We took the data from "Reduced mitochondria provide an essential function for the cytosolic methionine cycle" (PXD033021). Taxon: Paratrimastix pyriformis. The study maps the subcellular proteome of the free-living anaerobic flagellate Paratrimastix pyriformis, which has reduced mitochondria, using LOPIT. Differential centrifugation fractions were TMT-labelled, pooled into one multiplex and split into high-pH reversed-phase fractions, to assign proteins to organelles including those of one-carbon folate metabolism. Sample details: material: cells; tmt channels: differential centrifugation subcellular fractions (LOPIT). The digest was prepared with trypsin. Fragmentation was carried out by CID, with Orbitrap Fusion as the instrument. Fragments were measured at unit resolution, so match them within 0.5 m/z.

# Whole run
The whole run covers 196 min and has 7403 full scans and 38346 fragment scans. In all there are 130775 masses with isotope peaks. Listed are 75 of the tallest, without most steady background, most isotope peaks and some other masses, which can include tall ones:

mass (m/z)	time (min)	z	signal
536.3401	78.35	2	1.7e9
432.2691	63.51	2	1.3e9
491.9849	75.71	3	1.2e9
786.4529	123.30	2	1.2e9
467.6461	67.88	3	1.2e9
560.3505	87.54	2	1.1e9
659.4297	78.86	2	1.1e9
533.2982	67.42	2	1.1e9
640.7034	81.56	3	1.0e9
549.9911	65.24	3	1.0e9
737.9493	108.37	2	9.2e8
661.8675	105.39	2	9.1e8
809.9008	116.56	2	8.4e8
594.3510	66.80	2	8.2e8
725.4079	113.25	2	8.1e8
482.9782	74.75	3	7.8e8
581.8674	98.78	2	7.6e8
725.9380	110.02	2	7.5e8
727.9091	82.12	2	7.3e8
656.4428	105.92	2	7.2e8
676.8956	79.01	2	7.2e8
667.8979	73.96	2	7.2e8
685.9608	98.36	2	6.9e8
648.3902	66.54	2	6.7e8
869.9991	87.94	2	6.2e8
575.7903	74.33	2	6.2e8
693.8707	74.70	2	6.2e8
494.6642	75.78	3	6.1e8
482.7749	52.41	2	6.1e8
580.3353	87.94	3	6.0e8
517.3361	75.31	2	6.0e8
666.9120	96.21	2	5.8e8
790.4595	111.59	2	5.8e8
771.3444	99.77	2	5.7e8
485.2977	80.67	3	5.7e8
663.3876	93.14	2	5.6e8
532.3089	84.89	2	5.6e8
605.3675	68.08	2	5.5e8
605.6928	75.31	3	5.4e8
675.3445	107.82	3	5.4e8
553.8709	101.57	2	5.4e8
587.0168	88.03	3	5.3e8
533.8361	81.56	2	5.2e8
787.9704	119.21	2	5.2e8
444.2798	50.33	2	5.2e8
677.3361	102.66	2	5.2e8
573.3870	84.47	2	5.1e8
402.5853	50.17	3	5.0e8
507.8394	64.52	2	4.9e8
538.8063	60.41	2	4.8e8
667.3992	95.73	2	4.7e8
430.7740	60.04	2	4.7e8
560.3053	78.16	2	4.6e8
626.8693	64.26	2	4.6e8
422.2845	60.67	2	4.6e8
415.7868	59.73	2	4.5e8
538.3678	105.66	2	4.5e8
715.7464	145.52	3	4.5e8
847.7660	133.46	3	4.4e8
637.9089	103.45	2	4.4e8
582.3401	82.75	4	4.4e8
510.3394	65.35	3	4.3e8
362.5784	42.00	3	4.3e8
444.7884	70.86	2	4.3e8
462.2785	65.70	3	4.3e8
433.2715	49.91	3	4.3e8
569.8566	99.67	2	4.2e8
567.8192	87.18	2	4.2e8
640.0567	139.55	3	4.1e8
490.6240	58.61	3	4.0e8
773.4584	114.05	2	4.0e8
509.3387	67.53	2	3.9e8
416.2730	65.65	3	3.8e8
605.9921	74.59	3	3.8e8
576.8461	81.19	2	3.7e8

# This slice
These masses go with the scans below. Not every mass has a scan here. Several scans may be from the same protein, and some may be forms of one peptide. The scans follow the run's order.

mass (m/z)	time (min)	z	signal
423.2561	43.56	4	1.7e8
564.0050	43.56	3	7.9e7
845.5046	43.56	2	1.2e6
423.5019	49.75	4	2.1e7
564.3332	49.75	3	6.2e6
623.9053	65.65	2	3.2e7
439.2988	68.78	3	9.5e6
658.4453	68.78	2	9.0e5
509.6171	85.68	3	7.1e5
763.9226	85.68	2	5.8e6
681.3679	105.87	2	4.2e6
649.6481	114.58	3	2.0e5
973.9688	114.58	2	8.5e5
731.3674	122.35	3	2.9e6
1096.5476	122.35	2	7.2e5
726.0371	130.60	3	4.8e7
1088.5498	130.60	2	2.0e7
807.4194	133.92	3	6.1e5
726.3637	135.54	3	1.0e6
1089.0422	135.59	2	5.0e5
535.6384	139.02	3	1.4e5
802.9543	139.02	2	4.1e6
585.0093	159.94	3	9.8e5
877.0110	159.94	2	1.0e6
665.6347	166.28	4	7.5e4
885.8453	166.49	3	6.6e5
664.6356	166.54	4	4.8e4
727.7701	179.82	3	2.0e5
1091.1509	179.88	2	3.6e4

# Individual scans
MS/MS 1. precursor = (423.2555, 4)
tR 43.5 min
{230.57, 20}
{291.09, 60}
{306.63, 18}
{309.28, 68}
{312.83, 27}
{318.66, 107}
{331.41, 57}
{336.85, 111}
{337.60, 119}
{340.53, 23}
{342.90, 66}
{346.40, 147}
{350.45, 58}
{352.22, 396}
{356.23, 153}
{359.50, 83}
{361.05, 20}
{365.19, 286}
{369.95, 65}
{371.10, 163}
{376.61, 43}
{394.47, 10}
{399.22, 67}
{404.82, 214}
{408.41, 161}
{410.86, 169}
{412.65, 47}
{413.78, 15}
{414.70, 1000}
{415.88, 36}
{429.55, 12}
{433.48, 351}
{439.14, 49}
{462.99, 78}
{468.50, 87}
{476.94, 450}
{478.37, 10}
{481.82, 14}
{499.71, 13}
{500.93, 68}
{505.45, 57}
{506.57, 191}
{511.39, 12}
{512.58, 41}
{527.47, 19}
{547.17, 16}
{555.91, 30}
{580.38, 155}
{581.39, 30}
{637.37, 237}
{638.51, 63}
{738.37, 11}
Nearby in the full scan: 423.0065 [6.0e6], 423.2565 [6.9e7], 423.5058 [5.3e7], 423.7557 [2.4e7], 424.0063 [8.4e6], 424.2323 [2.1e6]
Assignments: 476.94 [b5^2], 352.22 [b6^3], 433.48 [y2], 637.37 [y4], 371.10 [b7^3], 408.41 [b4^2], 580.38 [y3], 369.95 [y5^2], 638.51 [y4 13C], 581.39 [y3 13C], 555.91 [b7^2]
Peptide: (+229.16)-K(+229.16)GGNHTGFGK(+229.16), probability 95%
Protein: Ribosomal protein L19 (PAPYR_10548, A0ABQ8U7J0)

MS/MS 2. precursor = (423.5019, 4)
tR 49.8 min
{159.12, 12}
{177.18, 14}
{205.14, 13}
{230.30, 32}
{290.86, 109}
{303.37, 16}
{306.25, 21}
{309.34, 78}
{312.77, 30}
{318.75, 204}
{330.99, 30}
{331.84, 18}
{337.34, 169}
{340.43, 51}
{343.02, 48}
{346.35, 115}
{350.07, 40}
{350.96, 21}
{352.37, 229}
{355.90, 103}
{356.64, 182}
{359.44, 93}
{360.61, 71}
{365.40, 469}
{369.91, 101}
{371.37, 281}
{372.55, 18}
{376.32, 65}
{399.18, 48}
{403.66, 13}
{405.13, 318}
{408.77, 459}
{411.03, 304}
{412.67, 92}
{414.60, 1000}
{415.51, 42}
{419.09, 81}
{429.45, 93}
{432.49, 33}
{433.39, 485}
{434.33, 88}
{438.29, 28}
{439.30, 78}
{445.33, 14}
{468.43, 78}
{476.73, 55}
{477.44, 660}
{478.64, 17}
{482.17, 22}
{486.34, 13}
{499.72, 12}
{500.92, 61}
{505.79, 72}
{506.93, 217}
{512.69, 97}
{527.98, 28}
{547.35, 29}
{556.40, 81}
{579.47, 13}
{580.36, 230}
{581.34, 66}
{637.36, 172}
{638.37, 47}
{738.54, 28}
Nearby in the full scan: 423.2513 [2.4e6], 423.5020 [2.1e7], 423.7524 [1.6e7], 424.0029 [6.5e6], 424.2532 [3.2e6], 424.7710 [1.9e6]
Against scan 1, this peptide measures about 0.99 Da heavier. The peaks in common include scan 1's b5^2, b6^3, b7^2, b7^3, y2, y3, y4 and y5^2.
Assignments: 477.44 [b5^2], 433.39 [y2], 408.77 [b4^2], 371.37 [b7^3], 580.36 [y3], 352.37 [b6^3], 318.75 [b5^3], 637.36 [y4], 290.86 [y3^2], 369.91 [y5^2], 429.45 [y6-H2O^2], 434.33 [y2 13C], 556.40 [b7^2], 419.09 [precursor-H2O^4], 581.34 [y3 13C], 376.32 [y1], 638.37 [y4 13C], 738.54 [y5], 438.29 [y6^2], 527.98 [b6^2]
Peptide: (+229.16)-K(+229.16)GGN(+0.98)HTGFGK(+229.16), probability 98%
Protein: Ribosomal protein L19 (PAPYR_10548, A0ABQ8U7J0)

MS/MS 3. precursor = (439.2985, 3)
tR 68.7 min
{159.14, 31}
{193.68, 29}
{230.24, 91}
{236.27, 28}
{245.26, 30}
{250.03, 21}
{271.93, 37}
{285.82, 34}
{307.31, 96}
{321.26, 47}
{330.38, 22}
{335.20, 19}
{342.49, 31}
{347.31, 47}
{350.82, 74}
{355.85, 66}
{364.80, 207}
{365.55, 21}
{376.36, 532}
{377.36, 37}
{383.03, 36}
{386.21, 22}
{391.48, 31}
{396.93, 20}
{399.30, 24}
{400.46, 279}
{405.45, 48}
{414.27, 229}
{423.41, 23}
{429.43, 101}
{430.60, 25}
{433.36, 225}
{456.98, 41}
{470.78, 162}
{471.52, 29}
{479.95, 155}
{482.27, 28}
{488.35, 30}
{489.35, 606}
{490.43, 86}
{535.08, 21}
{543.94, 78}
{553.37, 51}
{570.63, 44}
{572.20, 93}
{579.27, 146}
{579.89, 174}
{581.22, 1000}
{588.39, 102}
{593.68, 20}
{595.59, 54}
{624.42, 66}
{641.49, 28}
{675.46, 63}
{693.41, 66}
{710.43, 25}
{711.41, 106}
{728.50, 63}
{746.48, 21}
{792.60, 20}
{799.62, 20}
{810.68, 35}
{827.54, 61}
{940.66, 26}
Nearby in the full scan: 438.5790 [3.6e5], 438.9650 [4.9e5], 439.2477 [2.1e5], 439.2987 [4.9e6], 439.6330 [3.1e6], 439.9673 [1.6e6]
Assignments: 489.35 [y2], 376.36 [y1], 400.46 [y6-H2O^2], 414.27 [b6^2], 433.36 [precursor-H2O^3], 364.80 [b5^2 or y5-H2O^2], 470.78 [b7^2], 711.41 [b5-NH3], 588.39 [y3], 490.43 [y2 13C], 624.42 [b4-NH3], 675.46 [y4], 728.50 [b5], 827.54 [b6], 553.37 [b3-NH3], 321.26 [b4^2], 377.36 [y1 13C], 193.68 [b1^2], 641.49 [b4], 940.66 [b7], 710.43 [b5-H2O], 386.21 [b1], 746.48 [y5]
Peptide: (+229.16)-RLAASVLK(+229.16), probability 99%
Protein: Ribosomal protein L19 (PAPYR_10548, A0ABQ8U7J0)

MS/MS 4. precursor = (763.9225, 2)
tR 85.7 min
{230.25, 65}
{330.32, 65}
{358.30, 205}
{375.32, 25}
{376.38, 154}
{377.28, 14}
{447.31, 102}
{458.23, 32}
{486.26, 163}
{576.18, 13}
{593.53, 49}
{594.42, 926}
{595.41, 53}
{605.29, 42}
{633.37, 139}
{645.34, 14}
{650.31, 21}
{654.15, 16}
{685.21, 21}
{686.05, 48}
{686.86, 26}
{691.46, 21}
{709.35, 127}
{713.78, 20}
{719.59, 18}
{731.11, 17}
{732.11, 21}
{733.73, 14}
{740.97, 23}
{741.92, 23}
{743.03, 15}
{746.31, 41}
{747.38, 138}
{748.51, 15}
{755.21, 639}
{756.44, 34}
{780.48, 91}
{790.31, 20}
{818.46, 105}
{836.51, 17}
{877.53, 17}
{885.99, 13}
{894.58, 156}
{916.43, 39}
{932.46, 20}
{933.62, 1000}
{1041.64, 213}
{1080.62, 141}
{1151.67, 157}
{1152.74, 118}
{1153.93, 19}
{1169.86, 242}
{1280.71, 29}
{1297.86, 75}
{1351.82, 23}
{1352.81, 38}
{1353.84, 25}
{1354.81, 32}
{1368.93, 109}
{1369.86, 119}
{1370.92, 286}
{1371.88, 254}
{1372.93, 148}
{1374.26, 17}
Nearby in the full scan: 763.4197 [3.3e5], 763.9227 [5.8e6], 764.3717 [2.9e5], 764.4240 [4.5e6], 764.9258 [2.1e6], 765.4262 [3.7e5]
Assignments: 933.62 [b6], 594.42 [y3], 755.21 [precursor-H2O^2], 1169.86 [y8], 1041.64 [y7], 358.30 [b1], 486.26 [b2], 1151.67 [b8], 894.58 [y6], 376.38 [y1], 1080.62 [b7], 633.37 [b3], 747.38 [b4], 709.35 [y4], 1152.74 [b8 13C], 818.46 [b5], 447.31 [y2], 780.48 [y5], 330.32 [a1], 595.41 [y3 13C], 605.29 [a3], 916.43 [b6-NH3], 458.23 [a2], 691.46 [y4-H2O], 877.53 [y6-NH3], 748.51 [b4 13C], 377.28 [y1 13C]
Peptide: (+229.16)-QQFNADFAK(+229.16), probability 99%
Protein: Ribosomal protein L19 (PAPYR_10548, A0ABQ8U7J0)

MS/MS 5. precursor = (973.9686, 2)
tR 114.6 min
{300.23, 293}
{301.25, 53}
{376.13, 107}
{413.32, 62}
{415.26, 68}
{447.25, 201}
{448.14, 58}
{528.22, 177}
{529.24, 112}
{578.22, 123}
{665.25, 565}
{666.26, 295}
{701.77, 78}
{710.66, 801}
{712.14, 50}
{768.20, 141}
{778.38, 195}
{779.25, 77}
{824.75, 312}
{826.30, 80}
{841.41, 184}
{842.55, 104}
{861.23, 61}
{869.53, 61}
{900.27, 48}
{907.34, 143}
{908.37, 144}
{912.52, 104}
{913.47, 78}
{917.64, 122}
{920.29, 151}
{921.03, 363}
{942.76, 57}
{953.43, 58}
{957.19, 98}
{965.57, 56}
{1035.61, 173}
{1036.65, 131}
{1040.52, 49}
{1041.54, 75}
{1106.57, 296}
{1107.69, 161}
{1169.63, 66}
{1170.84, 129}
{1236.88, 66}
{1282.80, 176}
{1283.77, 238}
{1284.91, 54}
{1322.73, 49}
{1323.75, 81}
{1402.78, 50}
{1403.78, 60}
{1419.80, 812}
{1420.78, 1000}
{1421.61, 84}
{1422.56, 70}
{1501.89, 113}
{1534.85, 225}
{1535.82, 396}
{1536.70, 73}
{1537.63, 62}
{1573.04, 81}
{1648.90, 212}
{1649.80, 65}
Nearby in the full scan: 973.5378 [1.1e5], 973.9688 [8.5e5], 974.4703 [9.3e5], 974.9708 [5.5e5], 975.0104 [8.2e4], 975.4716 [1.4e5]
Assignments: 1419.80 [y13], 710.66 [y13^2], 665.25 [y6], 824.75 [y15^2], 1106.57 [y10], 666.26 [y6 13C], 300.23 [b2], 1534.85 [y14], 447.25 [y4], 778.38 [y7], 841.41 [b7], 528.22 [b4], 1282.80 [b11], 1035.61 [y9], 1107.69 [y10 13C], 907.34 [y8], 768.20 [y14^2], 1036.65 [y9 13C], 578.22 [y5], 917.64 [y16^2], 376.13 [y3], 842.55 [b7 13C], 912.52 [b8], 779.25 [y7 13C], 1169.63 [b10], 413.32 [b3], 448.14 [y4 13C], 1402.78 [y13-NH3], 1040.52 [b9], 1322.73 [y12]
Peptide: IWLDPSEAQEISMANSR, probability 99%
Protein: Ribosomal protein L19 (PAPYR_10548, A0ABQ8U7J0)

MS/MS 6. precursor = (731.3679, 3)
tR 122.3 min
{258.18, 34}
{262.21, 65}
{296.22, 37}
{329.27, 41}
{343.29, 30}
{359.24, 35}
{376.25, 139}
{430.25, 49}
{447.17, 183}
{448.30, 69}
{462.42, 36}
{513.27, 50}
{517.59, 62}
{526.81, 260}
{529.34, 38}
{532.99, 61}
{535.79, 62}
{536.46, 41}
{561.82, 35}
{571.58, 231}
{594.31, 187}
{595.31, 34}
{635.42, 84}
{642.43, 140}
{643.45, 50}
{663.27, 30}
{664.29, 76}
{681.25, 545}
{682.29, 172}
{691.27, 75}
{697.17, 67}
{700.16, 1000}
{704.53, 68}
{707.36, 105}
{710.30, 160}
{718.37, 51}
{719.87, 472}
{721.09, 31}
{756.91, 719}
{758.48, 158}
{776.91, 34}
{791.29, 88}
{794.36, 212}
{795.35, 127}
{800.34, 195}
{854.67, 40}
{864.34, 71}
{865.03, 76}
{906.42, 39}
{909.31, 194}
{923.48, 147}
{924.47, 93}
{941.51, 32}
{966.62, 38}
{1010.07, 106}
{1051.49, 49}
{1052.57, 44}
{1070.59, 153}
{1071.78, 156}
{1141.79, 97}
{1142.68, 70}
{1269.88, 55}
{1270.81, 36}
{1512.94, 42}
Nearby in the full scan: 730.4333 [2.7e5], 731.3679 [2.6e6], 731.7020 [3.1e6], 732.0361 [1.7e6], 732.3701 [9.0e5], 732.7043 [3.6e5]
Assignments: 700.16 [b10^2], 681.25 [y6], 571.58 [b8^2], 794.36 [y7], 800.34 [b12^2], 909.31 [b14^2], 594.31 [y5], 447.17 [y4], 682.29 [y6 13C], 1070.59 [b7], 923.48 [y8], 642.43 [b3], 376.25 [y3], 795.35 [y7 13C], 924.47 [y8 13C], 635.42 [b9^2], 664.29 [y6-NH3], 448.30 [y4 13C], 262.21 [y2], 718.37 [y13^2], 643.45 [b3 13C], 430.25 [y4-NH3], 1051.49 [y9], 906.42 [y8-NH3], 529.34 [b2], 462.42 [y8^2], 561.82 [y10^2], 359.24 [y3-NH3], 595.31 [y5 13C], 941.51 [b6], 663.27 [y6-H2O], 343.29 [b1]
Peptide: (+229.16)-IWLDPSEAQEISM(+15.99)ANSR, probability 99%
Protein: Ribosomal protein L19 (PAPYR_10548, A0ABQ8U7J0)

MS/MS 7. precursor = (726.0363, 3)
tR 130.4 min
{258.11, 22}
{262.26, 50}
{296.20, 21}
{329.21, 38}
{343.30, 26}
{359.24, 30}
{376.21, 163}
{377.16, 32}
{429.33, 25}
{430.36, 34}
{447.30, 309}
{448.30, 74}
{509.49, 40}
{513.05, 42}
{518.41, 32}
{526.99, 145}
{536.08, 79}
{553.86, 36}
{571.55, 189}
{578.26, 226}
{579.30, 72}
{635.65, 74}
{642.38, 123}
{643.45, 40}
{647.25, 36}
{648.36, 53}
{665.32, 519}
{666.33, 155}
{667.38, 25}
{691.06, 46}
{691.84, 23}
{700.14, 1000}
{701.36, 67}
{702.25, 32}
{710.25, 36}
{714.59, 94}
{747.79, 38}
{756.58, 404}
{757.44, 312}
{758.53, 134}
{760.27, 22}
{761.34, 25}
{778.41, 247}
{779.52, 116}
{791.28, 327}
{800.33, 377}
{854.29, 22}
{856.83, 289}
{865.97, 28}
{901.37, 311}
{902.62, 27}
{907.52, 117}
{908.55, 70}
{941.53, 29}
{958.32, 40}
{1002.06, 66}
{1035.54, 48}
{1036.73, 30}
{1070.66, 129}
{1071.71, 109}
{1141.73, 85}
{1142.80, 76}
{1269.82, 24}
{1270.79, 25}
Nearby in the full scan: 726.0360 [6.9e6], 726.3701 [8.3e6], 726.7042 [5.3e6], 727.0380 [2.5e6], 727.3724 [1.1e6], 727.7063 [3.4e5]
Against scan 5, the neutral mass is about 229.16 Da heavier. Shared peaks include that scan's y3, y4, y5, y6, y7, y8, y9 and y13^2. Moved by the same mass: scan 5's b3 to 642.38, b7 to 1070.66, b8 to 1141.73, b9 to 1269.82.
Assignments: 700.14 [b10^2], 665.32 [y6], 756.58 [b11^2], 800.33 [b12^2], 901.37 [b14^2], 447.30 [y4], 778.41 [y7], 578.26 [y5], 571.55 [b8^2], 376.21 [y3], 666.33 [y6 13C], 1070.66 [b7], 642.38 [b3], 907.52 [y8], 779.52 [y7 13C], 1071.71 [b7 13C], 1141.73 [b8], 1142.80 [b8 13C], 448.30 [y4 13C], 579.30 [y5 13C], 908.55 [y8 13C], 648.36 [y6-NH3], 262.26 [y2], 1035.54 [y9], 643.45 [b3 13C], 647.25 [y6-H2O], 553.86 [y10^2], 710.25 [y13^2], 377.16 [y3 13C], 518.41 [y9^2], 1036.73 [y9 13C], 359.24 [y3-NH3], 941.53 [b6], 343.30 [b1], 429.33 [y4-H2O], 761.34 [y7-NH3], 1269.82 [b9]
Peptide: (+229.16)-IWLDPSEAQEISMANSR, probability 99%
Protein: Ribosomal protein L19 (PAPYR_10548, A0ABQ8U7J0)

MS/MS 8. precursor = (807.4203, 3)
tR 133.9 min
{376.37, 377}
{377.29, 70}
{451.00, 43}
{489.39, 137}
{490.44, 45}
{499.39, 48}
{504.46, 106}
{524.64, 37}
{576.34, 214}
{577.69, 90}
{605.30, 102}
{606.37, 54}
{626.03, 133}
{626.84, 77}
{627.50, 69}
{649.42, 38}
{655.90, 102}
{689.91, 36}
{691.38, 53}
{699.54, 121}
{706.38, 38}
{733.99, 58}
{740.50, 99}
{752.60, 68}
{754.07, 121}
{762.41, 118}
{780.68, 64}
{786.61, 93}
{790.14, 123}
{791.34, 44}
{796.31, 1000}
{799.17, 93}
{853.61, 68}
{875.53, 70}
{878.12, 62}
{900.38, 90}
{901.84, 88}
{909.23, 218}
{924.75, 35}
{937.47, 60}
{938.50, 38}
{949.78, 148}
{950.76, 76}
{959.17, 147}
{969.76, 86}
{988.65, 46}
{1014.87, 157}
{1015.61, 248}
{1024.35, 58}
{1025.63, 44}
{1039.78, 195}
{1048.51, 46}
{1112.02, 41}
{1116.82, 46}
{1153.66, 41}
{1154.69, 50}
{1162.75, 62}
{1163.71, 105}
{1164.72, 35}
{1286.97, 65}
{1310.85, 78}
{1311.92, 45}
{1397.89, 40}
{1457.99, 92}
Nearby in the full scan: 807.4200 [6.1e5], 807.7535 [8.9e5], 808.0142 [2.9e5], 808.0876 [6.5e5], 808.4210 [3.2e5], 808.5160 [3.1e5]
Assignments: 376.37 [y1], 1039.78 [y16^2], 959.17 [b15^2], 504.46 [y2], 605.30 [y3], 900.38 [b6], 377.29 [y1 13C], 1162.75 [b8], 937.47 [y6], 1024.35 [y7], 606.37 [y3 13C], 938.50 [y6 13C], 689.91 [b10-H2O^2]
Peptide: (+229.16)-LLSEEVFDFSSGQM(+15.99)TQK(+229.16), probability 90%
Protein: Ribosomal protein L19 (PAPYR_10548, A0ABQ8U7J0)

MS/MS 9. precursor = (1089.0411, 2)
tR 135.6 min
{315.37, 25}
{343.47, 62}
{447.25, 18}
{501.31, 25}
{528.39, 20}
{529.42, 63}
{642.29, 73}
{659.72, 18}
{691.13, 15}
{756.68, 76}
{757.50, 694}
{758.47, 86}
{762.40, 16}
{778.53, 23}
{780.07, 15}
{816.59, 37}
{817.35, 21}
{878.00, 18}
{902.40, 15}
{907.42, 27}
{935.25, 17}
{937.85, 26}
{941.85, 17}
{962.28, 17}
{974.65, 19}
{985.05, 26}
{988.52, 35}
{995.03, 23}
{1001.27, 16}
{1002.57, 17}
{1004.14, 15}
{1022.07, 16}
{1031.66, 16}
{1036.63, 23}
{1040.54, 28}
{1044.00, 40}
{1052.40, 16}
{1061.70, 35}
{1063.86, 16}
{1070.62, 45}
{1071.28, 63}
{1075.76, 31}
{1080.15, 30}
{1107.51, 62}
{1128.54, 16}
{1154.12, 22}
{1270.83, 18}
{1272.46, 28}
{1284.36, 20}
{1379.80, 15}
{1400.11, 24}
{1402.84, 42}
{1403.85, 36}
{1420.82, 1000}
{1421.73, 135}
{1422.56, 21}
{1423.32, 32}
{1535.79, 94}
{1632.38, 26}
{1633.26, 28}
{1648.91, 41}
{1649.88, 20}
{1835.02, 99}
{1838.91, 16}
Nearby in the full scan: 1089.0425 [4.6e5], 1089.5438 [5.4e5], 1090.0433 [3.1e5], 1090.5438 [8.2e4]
Compared with scan 7, the neutral mass is about 0.98 Da heavier. Recurring here: that scan's b1, b7, y7 and y8.
Assignments: 1420.82 [y13], 757.50 [b4], 1421.73 [y13 13C], 1835.02 [y16], 1535.79 [y14], 758.47 [b4 13C], 529.42 [b2], 1107.51 [y10], 343.47 [b1], 1070.62 [b7], 1402.84 [y13-H2O], 1648.91 [y15], 1080.15 [precursor-H2O^2], 907.42 [y8], 501.31 [a2], 315.37 [a1], 1036.63 [y9], 778.53 [y7], 1649.88 [y15 13C], 1270.83 [b9]
Peptide: (+229.16)-IWLDPSEAQ(+0.98)EISMANSR, probability 99%
Protein: Ribosomal protein L19 (PAPYR_10548, A0ABQ8U7J0)

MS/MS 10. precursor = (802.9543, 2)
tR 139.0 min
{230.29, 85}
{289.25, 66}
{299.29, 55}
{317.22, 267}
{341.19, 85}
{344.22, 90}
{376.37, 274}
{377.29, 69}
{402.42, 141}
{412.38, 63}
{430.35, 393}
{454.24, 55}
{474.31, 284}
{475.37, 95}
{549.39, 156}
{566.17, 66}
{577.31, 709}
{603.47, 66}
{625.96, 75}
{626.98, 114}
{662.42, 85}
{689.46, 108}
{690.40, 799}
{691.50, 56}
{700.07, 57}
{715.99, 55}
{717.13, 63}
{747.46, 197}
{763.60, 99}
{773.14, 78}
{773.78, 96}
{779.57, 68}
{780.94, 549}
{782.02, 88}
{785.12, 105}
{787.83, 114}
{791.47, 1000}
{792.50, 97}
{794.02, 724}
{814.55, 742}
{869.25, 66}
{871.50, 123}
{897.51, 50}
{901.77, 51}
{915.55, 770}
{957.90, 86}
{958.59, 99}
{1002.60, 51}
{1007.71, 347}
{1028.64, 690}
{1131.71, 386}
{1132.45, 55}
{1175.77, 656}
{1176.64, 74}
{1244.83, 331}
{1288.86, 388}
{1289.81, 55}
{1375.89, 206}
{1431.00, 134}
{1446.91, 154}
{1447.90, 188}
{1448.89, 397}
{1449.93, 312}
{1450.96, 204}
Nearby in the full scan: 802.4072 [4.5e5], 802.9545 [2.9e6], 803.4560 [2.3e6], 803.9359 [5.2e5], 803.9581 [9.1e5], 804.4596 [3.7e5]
Assignments: 791.47 [b5], 690.40 [b4], 915.55 [y7], 814.55 [y6], 794.02 [precursor-H2O^2], 577.31 [b3], 1028.64 [y8], 1175.77 [y9], 430.35 [b2], 1288.86 [y10], 1131.71 [b8], 1244.83 [b9], 474.31 [y3], 317.22 [b1], 549.39 [a3], 402.42 [a2], 1431.00 [b10], 763.60 [a5], 792.50 [b5 13C], 475.37 [y3 13C], 344.22 [y2-NH3], 662.42 [a4], 1176.64 [y9 13C], 289.25 [a1], 603.47 [y4], 412.38 [b2-H2O], 691.50 [b4 13C], 1289.81 [y10 13C], 1002.60 [b7], 897.51 [y7-H2O]
Peptide: (+229.16)-SLFLTPNELWR, probability 99%
Protein: Ribosomal protein L19 (PAPYR_10548, A0ABQ8U7J0)

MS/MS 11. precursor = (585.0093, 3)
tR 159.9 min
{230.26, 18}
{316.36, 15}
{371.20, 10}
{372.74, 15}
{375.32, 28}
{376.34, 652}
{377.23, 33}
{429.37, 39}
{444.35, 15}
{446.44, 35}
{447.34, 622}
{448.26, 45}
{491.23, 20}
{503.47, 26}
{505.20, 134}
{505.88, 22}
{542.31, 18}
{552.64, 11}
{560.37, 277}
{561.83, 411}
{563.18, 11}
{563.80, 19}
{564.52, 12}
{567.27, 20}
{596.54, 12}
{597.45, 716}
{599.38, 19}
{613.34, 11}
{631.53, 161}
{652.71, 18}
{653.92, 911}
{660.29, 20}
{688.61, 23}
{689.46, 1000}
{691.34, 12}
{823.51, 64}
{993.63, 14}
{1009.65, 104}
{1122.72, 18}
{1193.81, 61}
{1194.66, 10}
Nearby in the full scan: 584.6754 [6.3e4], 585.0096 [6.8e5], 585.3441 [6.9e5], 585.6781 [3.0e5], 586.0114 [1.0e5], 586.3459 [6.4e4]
Assignments: 689.46 [b10^2], 653.92 [b9^2], 597.45 [b8^2], 376.34 [y1], 447.34 [y2], 561.83 [b7^2], 560.37 [y3], 631.53 [y4], 505.20 [b6^2], 1009.65 [b6], 823.51 [b5], 1193.81 [b8], 448.26 [y2 13C], 429.37 [y2-H2O], 377.23 [y1 13C], 503.47 [a3], 660.29 [b4], 1122.72 [b7], 1194.66 [b8 13C]
Peptide: (+229.16)-MGLEYWLALAK(+229.16), probability 99%
Protein: Ribosomal protein L19 (PAPYR_10548, A0ABQ8U7J0)

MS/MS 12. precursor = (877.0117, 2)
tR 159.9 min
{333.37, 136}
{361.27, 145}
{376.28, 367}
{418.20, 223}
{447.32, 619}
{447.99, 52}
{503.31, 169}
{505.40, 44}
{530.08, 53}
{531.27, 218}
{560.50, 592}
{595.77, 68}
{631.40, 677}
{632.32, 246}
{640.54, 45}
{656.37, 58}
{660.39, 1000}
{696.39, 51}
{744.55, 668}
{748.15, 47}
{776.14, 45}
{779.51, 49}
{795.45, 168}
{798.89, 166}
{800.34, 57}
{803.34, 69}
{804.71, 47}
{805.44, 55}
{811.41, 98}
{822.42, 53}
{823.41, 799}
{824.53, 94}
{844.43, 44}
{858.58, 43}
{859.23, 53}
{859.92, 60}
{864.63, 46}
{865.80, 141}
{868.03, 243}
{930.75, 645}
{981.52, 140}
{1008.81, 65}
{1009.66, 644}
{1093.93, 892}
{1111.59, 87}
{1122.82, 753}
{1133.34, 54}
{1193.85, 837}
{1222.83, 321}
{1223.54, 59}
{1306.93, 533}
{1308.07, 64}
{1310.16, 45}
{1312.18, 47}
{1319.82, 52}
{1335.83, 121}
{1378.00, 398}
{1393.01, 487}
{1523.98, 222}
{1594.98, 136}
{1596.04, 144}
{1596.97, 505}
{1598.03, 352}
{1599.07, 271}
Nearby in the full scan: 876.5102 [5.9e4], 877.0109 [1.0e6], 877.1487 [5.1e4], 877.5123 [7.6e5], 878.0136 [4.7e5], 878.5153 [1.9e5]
The same neutral mass as scan 11, at another charge and at about the same time. Shared peaks include scan 11's b5, b6, b7, b8, y1, y2, y3 and y4.
Assignments: 660.39 [b4], 1093.93 [y7], 1193.85 [b8], 823.41 [b5], 1122.82 [b7], 631.40 [y4], 744.55 [y5], 930.75 [y6], 1009.66 [b6], 447.32 [y2], 560.50 [y3], 1306.93 [b9], 1393.01 [y10], 1378.00 [b10], 376.28 [y1], 1222.83 [y8], 632.32 [y4 13C], 868.03 [precursor-H2O^2], 418.20 [b2], 531.27 [b3], 503.31 [a3], 795.45 [a5], 361.27 [b1], 333.37 [a1], 1335.83 [y9], 824.53 [b5 13C], 1308.07 [b9 13C], 805.44 [b5-H2O]
Peptide: (+229.16)-MGLEYWLALAK(+229.16), probability 99%
Protein: Ribosomal protein L19 (PAPYR_10548, A0ABQ8U7J0)

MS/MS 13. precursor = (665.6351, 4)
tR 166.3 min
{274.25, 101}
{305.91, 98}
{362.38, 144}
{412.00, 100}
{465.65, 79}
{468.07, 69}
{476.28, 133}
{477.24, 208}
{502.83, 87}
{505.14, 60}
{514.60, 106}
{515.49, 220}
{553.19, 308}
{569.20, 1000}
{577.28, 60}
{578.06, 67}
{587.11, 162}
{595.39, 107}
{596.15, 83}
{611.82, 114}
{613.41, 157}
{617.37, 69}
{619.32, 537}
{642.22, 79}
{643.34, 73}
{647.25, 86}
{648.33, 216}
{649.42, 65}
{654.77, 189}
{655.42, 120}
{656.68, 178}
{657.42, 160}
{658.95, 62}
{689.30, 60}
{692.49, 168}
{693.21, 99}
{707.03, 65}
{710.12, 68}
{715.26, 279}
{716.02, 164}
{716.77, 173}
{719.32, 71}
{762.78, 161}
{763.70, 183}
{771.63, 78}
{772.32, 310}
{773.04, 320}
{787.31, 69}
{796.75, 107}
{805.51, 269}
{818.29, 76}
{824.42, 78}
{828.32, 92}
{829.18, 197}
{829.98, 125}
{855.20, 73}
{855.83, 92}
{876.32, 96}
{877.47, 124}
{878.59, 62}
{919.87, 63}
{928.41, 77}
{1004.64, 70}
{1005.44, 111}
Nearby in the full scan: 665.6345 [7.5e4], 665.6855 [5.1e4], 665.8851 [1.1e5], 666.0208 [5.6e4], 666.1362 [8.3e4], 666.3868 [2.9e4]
Assignments: 569.20 [b9^2], 772.32 [b13^2], 715.26 [b12^2], 805.51 [y6], 692.49 [y5], 362.38 [b5^2], 476.28 [b7^2], 274.25 [y2], 412.00 [b6^2], 305.91 [b4^2], 876.32 [y7], 502.83 [y8^2], 855.20 [y15^2], 1004.64 [y8], 617.37 [b10^2], 577.28 [y4]
Peptide: (+229.16)-THAAIVEGQPPVLLQALDW(+3.99)LVR, probability 85%; else anything else, probability 15%
Protein: Ribosomal protein L19 (PAPYR_10548, A0ABQ8U7J0)

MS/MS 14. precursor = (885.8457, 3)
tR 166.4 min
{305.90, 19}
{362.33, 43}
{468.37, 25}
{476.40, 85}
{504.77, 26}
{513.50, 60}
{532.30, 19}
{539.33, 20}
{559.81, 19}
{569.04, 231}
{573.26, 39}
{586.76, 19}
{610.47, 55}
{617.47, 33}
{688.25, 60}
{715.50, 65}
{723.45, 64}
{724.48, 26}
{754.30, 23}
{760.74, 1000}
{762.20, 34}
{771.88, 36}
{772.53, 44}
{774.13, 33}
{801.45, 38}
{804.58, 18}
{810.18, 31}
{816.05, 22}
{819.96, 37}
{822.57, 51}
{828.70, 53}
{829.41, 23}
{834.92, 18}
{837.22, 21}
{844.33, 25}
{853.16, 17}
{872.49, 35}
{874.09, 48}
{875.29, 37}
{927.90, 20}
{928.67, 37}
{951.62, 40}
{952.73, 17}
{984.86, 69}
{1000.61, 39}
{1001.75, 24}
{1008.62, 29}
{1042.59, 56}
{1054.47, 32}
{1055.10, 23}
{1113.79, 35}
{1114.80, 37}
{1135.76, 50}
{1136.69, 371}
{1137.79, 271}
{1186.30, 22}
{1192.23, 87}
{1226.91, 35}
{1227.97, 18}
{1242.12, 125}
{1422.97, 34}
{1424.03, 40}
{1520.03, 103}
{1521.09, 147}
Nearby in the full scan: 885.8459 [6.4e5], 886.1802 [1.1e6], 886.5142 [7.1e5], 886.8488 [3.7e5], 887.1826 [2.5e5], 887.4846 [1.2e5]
Relative to scan 13, the neutral mass is about 4.00 Da lighter. The peaks in common include that scan's b5^2, b7^2, b9^2, b10^2 and b12^2. Moved by the same mass: scan 13's y4 to 573.26, y6 to 801.45, y7 to 872.49, y8 to 1000.61.
Assignments: 760.74 [y13^2], 1136.69 [b9], 1137.79 [b9 13C], 569.04 [b9^2], 1520.03 [y13], 476.40 [b7^2], 984.86 [b17^2], 715.50 [b12^2], 723.45 [b5], 610.47 [b4], 828.70 [b14^2], 822.57 [b6], 362.33 [b5^2], 951.62 [b7], 1000.61 [y8], 573.26 [y4], 801.45 [y6], 1113.79 [y9], 1226.91 [y10], 872.49 [y7], 1422.97 [y12], 617.47 [b10^2], 1008.62 [b8], 724.48 [b5 13C], 468.37 [b2], 1001.75 [y8 13C], 539.33 [b3], 1227.97 [y10 13C], 952.73 [b7 13C]
Peptide: (+229.16)-THAAIVEGQPPVLLQALDWLVR, probability 99%
Protein: Ribosomal protein L19 (PAPYR_10548, A0ABQ8U7J0)

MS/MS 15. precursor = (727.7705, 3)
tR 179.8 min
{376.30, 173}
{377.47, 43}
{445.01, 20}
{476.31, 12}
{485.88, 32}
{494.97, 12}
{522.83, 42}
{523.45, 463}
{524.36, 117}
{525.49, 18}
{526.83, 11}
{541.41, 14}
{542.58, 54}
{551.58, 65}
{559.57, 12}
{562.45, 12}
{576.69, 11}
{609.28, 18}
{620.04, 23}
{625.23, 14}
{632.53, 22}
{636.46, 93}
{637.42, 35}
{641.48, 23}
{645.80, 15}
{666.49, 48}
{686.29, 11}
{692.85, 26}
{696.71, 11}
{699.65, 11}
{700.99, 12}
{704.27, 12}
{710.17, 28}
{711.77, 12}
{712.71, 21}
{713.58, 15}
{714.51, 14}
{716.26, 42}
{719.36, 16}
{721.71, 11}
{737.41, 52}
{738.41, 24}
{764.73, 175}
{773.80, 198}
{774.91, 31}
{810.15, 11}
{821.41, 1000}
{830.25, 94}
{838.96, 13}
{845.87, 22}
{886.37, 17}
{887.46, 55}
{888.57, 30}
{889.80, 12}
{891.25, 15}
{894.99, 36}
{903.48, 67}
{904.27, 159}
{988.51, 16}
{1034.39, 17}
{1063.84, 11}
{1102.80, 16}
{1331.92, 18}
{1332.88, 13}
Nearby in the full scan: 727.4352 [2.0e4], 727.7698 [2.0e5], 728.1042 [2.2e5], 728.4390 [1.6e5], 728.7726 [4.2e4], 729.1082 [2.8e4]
Assignments: 821.41 [b13-H2O^2], 523.45 [y2], 773.80 [b12^2], 764.73 [b12-H2O^2], 376.30 [y1], 524.36 [y2 13C], 830.25 [b13^2], 636.46 [y3], 551.58 [b8^2], 887.46 [b6], 542.58 [b8-H2O^2], 737.41 [y4], 666.49 [b10^2], 377.47 [y1 13C], 637.42 [y3 13C], 485.88 [b7-H2O^2], 888.57 [b6 13C], 738.41 [y4 13C]
Peptide: (+229.16)-FVQGLLTIDDLTLFK(+229.16), probability 99%
Protein: Ribosomal protein L19 (PAPYR_10548, A0ABQ8U7J0)

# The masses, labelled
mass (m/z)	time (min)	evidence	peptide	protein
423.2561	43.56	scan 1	(+229.16)-K(+229.16)GGNHTGFGK(+229.16)	Ribosomal protein L19 (A0ABQ8U7J0)
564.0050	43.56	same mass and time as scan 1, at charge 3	(+229.16)-K(+229.16)GGNHTGFGK(+229.16)	Ribosomal protein L19 (A0ABQ8U7J0)
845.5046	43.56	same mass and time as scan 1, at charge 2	(+229.16)-K(+229.16)GGNHTGFGK(+229.16)	Ribosomal protein L19 (A0ABQ8U7J0)
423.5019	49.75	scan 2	(+229.16)-K(+229.16)GGN(+0.98)HTGFGK(+229.16)	Ribosomal protein L19 (A0ABQ8U7J0)
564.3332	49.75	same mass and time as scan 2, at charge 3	(+229.16)-K(+229.16)GGN(+0.98)HTGFGK(+229.16)	Ribosomal protein L19 (A0ABQ8U7J0)
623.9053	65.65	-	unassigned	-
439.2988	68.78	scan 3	(+229.16)-RLAASVLK(+229.16)	Ribosomal protein L19 (A0ABQ8U7J0)
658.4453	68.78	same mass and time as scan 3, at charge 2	(+229.16)-RLAASVLK(+229.16)	Ribosomal protein L19 (A0ABQ8U7J0)
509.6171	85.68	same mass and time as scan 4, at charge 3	(+229.16)-QQFNADFAK(+229.16)	Ribosomal protein L19 (A0ABQ8U7J0)
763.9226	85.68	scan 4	(+229.16)-QQFNADFAK(+229.16)	Ribosomal protein L19 (A0ABQ8U7J0)
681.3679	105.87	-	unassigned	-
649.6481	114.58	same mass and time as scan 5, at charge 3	IWLDPSEAQEISMANSR	Ribosomal protein L19 (A0ABQ8U7J0)
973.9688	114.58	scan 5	IWLDPSEAQEISMANSR	Ribosomal protein L19 (A0ABQ8U7J0)
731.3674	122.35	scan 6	(+229.16)-IWLDPSEAQEISM(+15.99)ANSR	Ribosomal protein L19 (A0ABQ8U7J0)
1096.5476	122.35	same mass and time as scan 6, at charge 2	(+229.16)-IWLDPSEAQEISM(+15.99)ANSR	Ribosomal protein L19 (A0ABQ8U7J0)
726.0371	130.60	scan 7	(+229.16)-IWLDPSEAQEISMANSR	Ribosomal protein L19 (A0ABQ8U7J0)
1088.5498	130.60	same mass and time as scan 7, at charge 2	(+229.16)-IWLDPSEAQEISMANSR	Ribosomal protein L19 (A0ABQ8U7J0)
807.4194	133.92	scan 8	(+229.16)-LLSEEVFDFSSGQM(+15.99)TQK(+229.16)	Ribosomal protein L19 (A0ABQ8U7J0)
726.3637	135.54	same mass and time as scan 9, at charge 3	(+229.16)-IWLDPSEAQ(+0.98)EISMANSR	Ribosomal protein L19 (A0ABQ8U7J0)
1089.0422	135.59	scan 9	(+229.16)-IWLDPSEAQ(+0.98)EISMANSR	Ribosomal protein L19 (A0ABQ8U7J0)
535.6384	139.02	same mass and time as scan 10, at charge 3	(+229.16)-SLFLTPNELWR	Ribosomal protein L19 (A0ABQ8U7J0)
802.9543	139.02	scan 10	(+229.16)-SLFLTPNELWR	Ribosomal protein L19 (A0ABQ8U7J0)
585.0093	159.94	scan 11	(+229.16)-MGLEYWLALAK(+229.16)	Ribosomal protein L19 (A0ABQ8U7J0)
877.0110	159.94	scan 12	(+229.16)-MGLEYWLALAK(+229.16)	Ribosomal protein L19 (A0ABQ8U7J0)
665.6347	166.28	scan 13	(+229.16)-THAAIVEGQPPVLLQALDW(+3.99)LVR	Ribosomal protein L19 (A0ABQ8U7J0)
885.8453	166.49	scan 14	(+229.16)-THAAIVEGQPPVLLQALDWLVR	Ribosomal protein L19 (A0ABQ8U7J0)
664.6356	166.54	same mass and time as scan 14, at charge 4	(+229.16)-THAAIVEGQPPVLLQALDWLVR	Ribosomal protein L19 (A0ABQ8U7J0)
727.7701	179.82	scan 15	(+229.16)-FVQGLLTIDDLTLFK(+229.16)	Ribosomal protein L19 (A0ABQ8U7J0)
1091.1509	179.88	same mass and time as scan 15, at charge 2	(+229.16)-FVQGLLTIDDLTLFK(+229.16)	Ribosomal protein L19 (A0ABQ8U7J0)

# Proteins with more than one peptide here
- Scans 1, 2, 3, 4, 5, 6, 7, 8, 9, 10, 11, 12, 13, 14 and 15: 9 peptides of Ribosomal protein L19 (PAPYR_10548, A0ABQ8U7J0). These scans cover residues 161-177, 184-192, 324-345, 357-367, 639-649, 976-990, 2224-2231, 2237-2253 and 2286-2295 of its 2408 residues.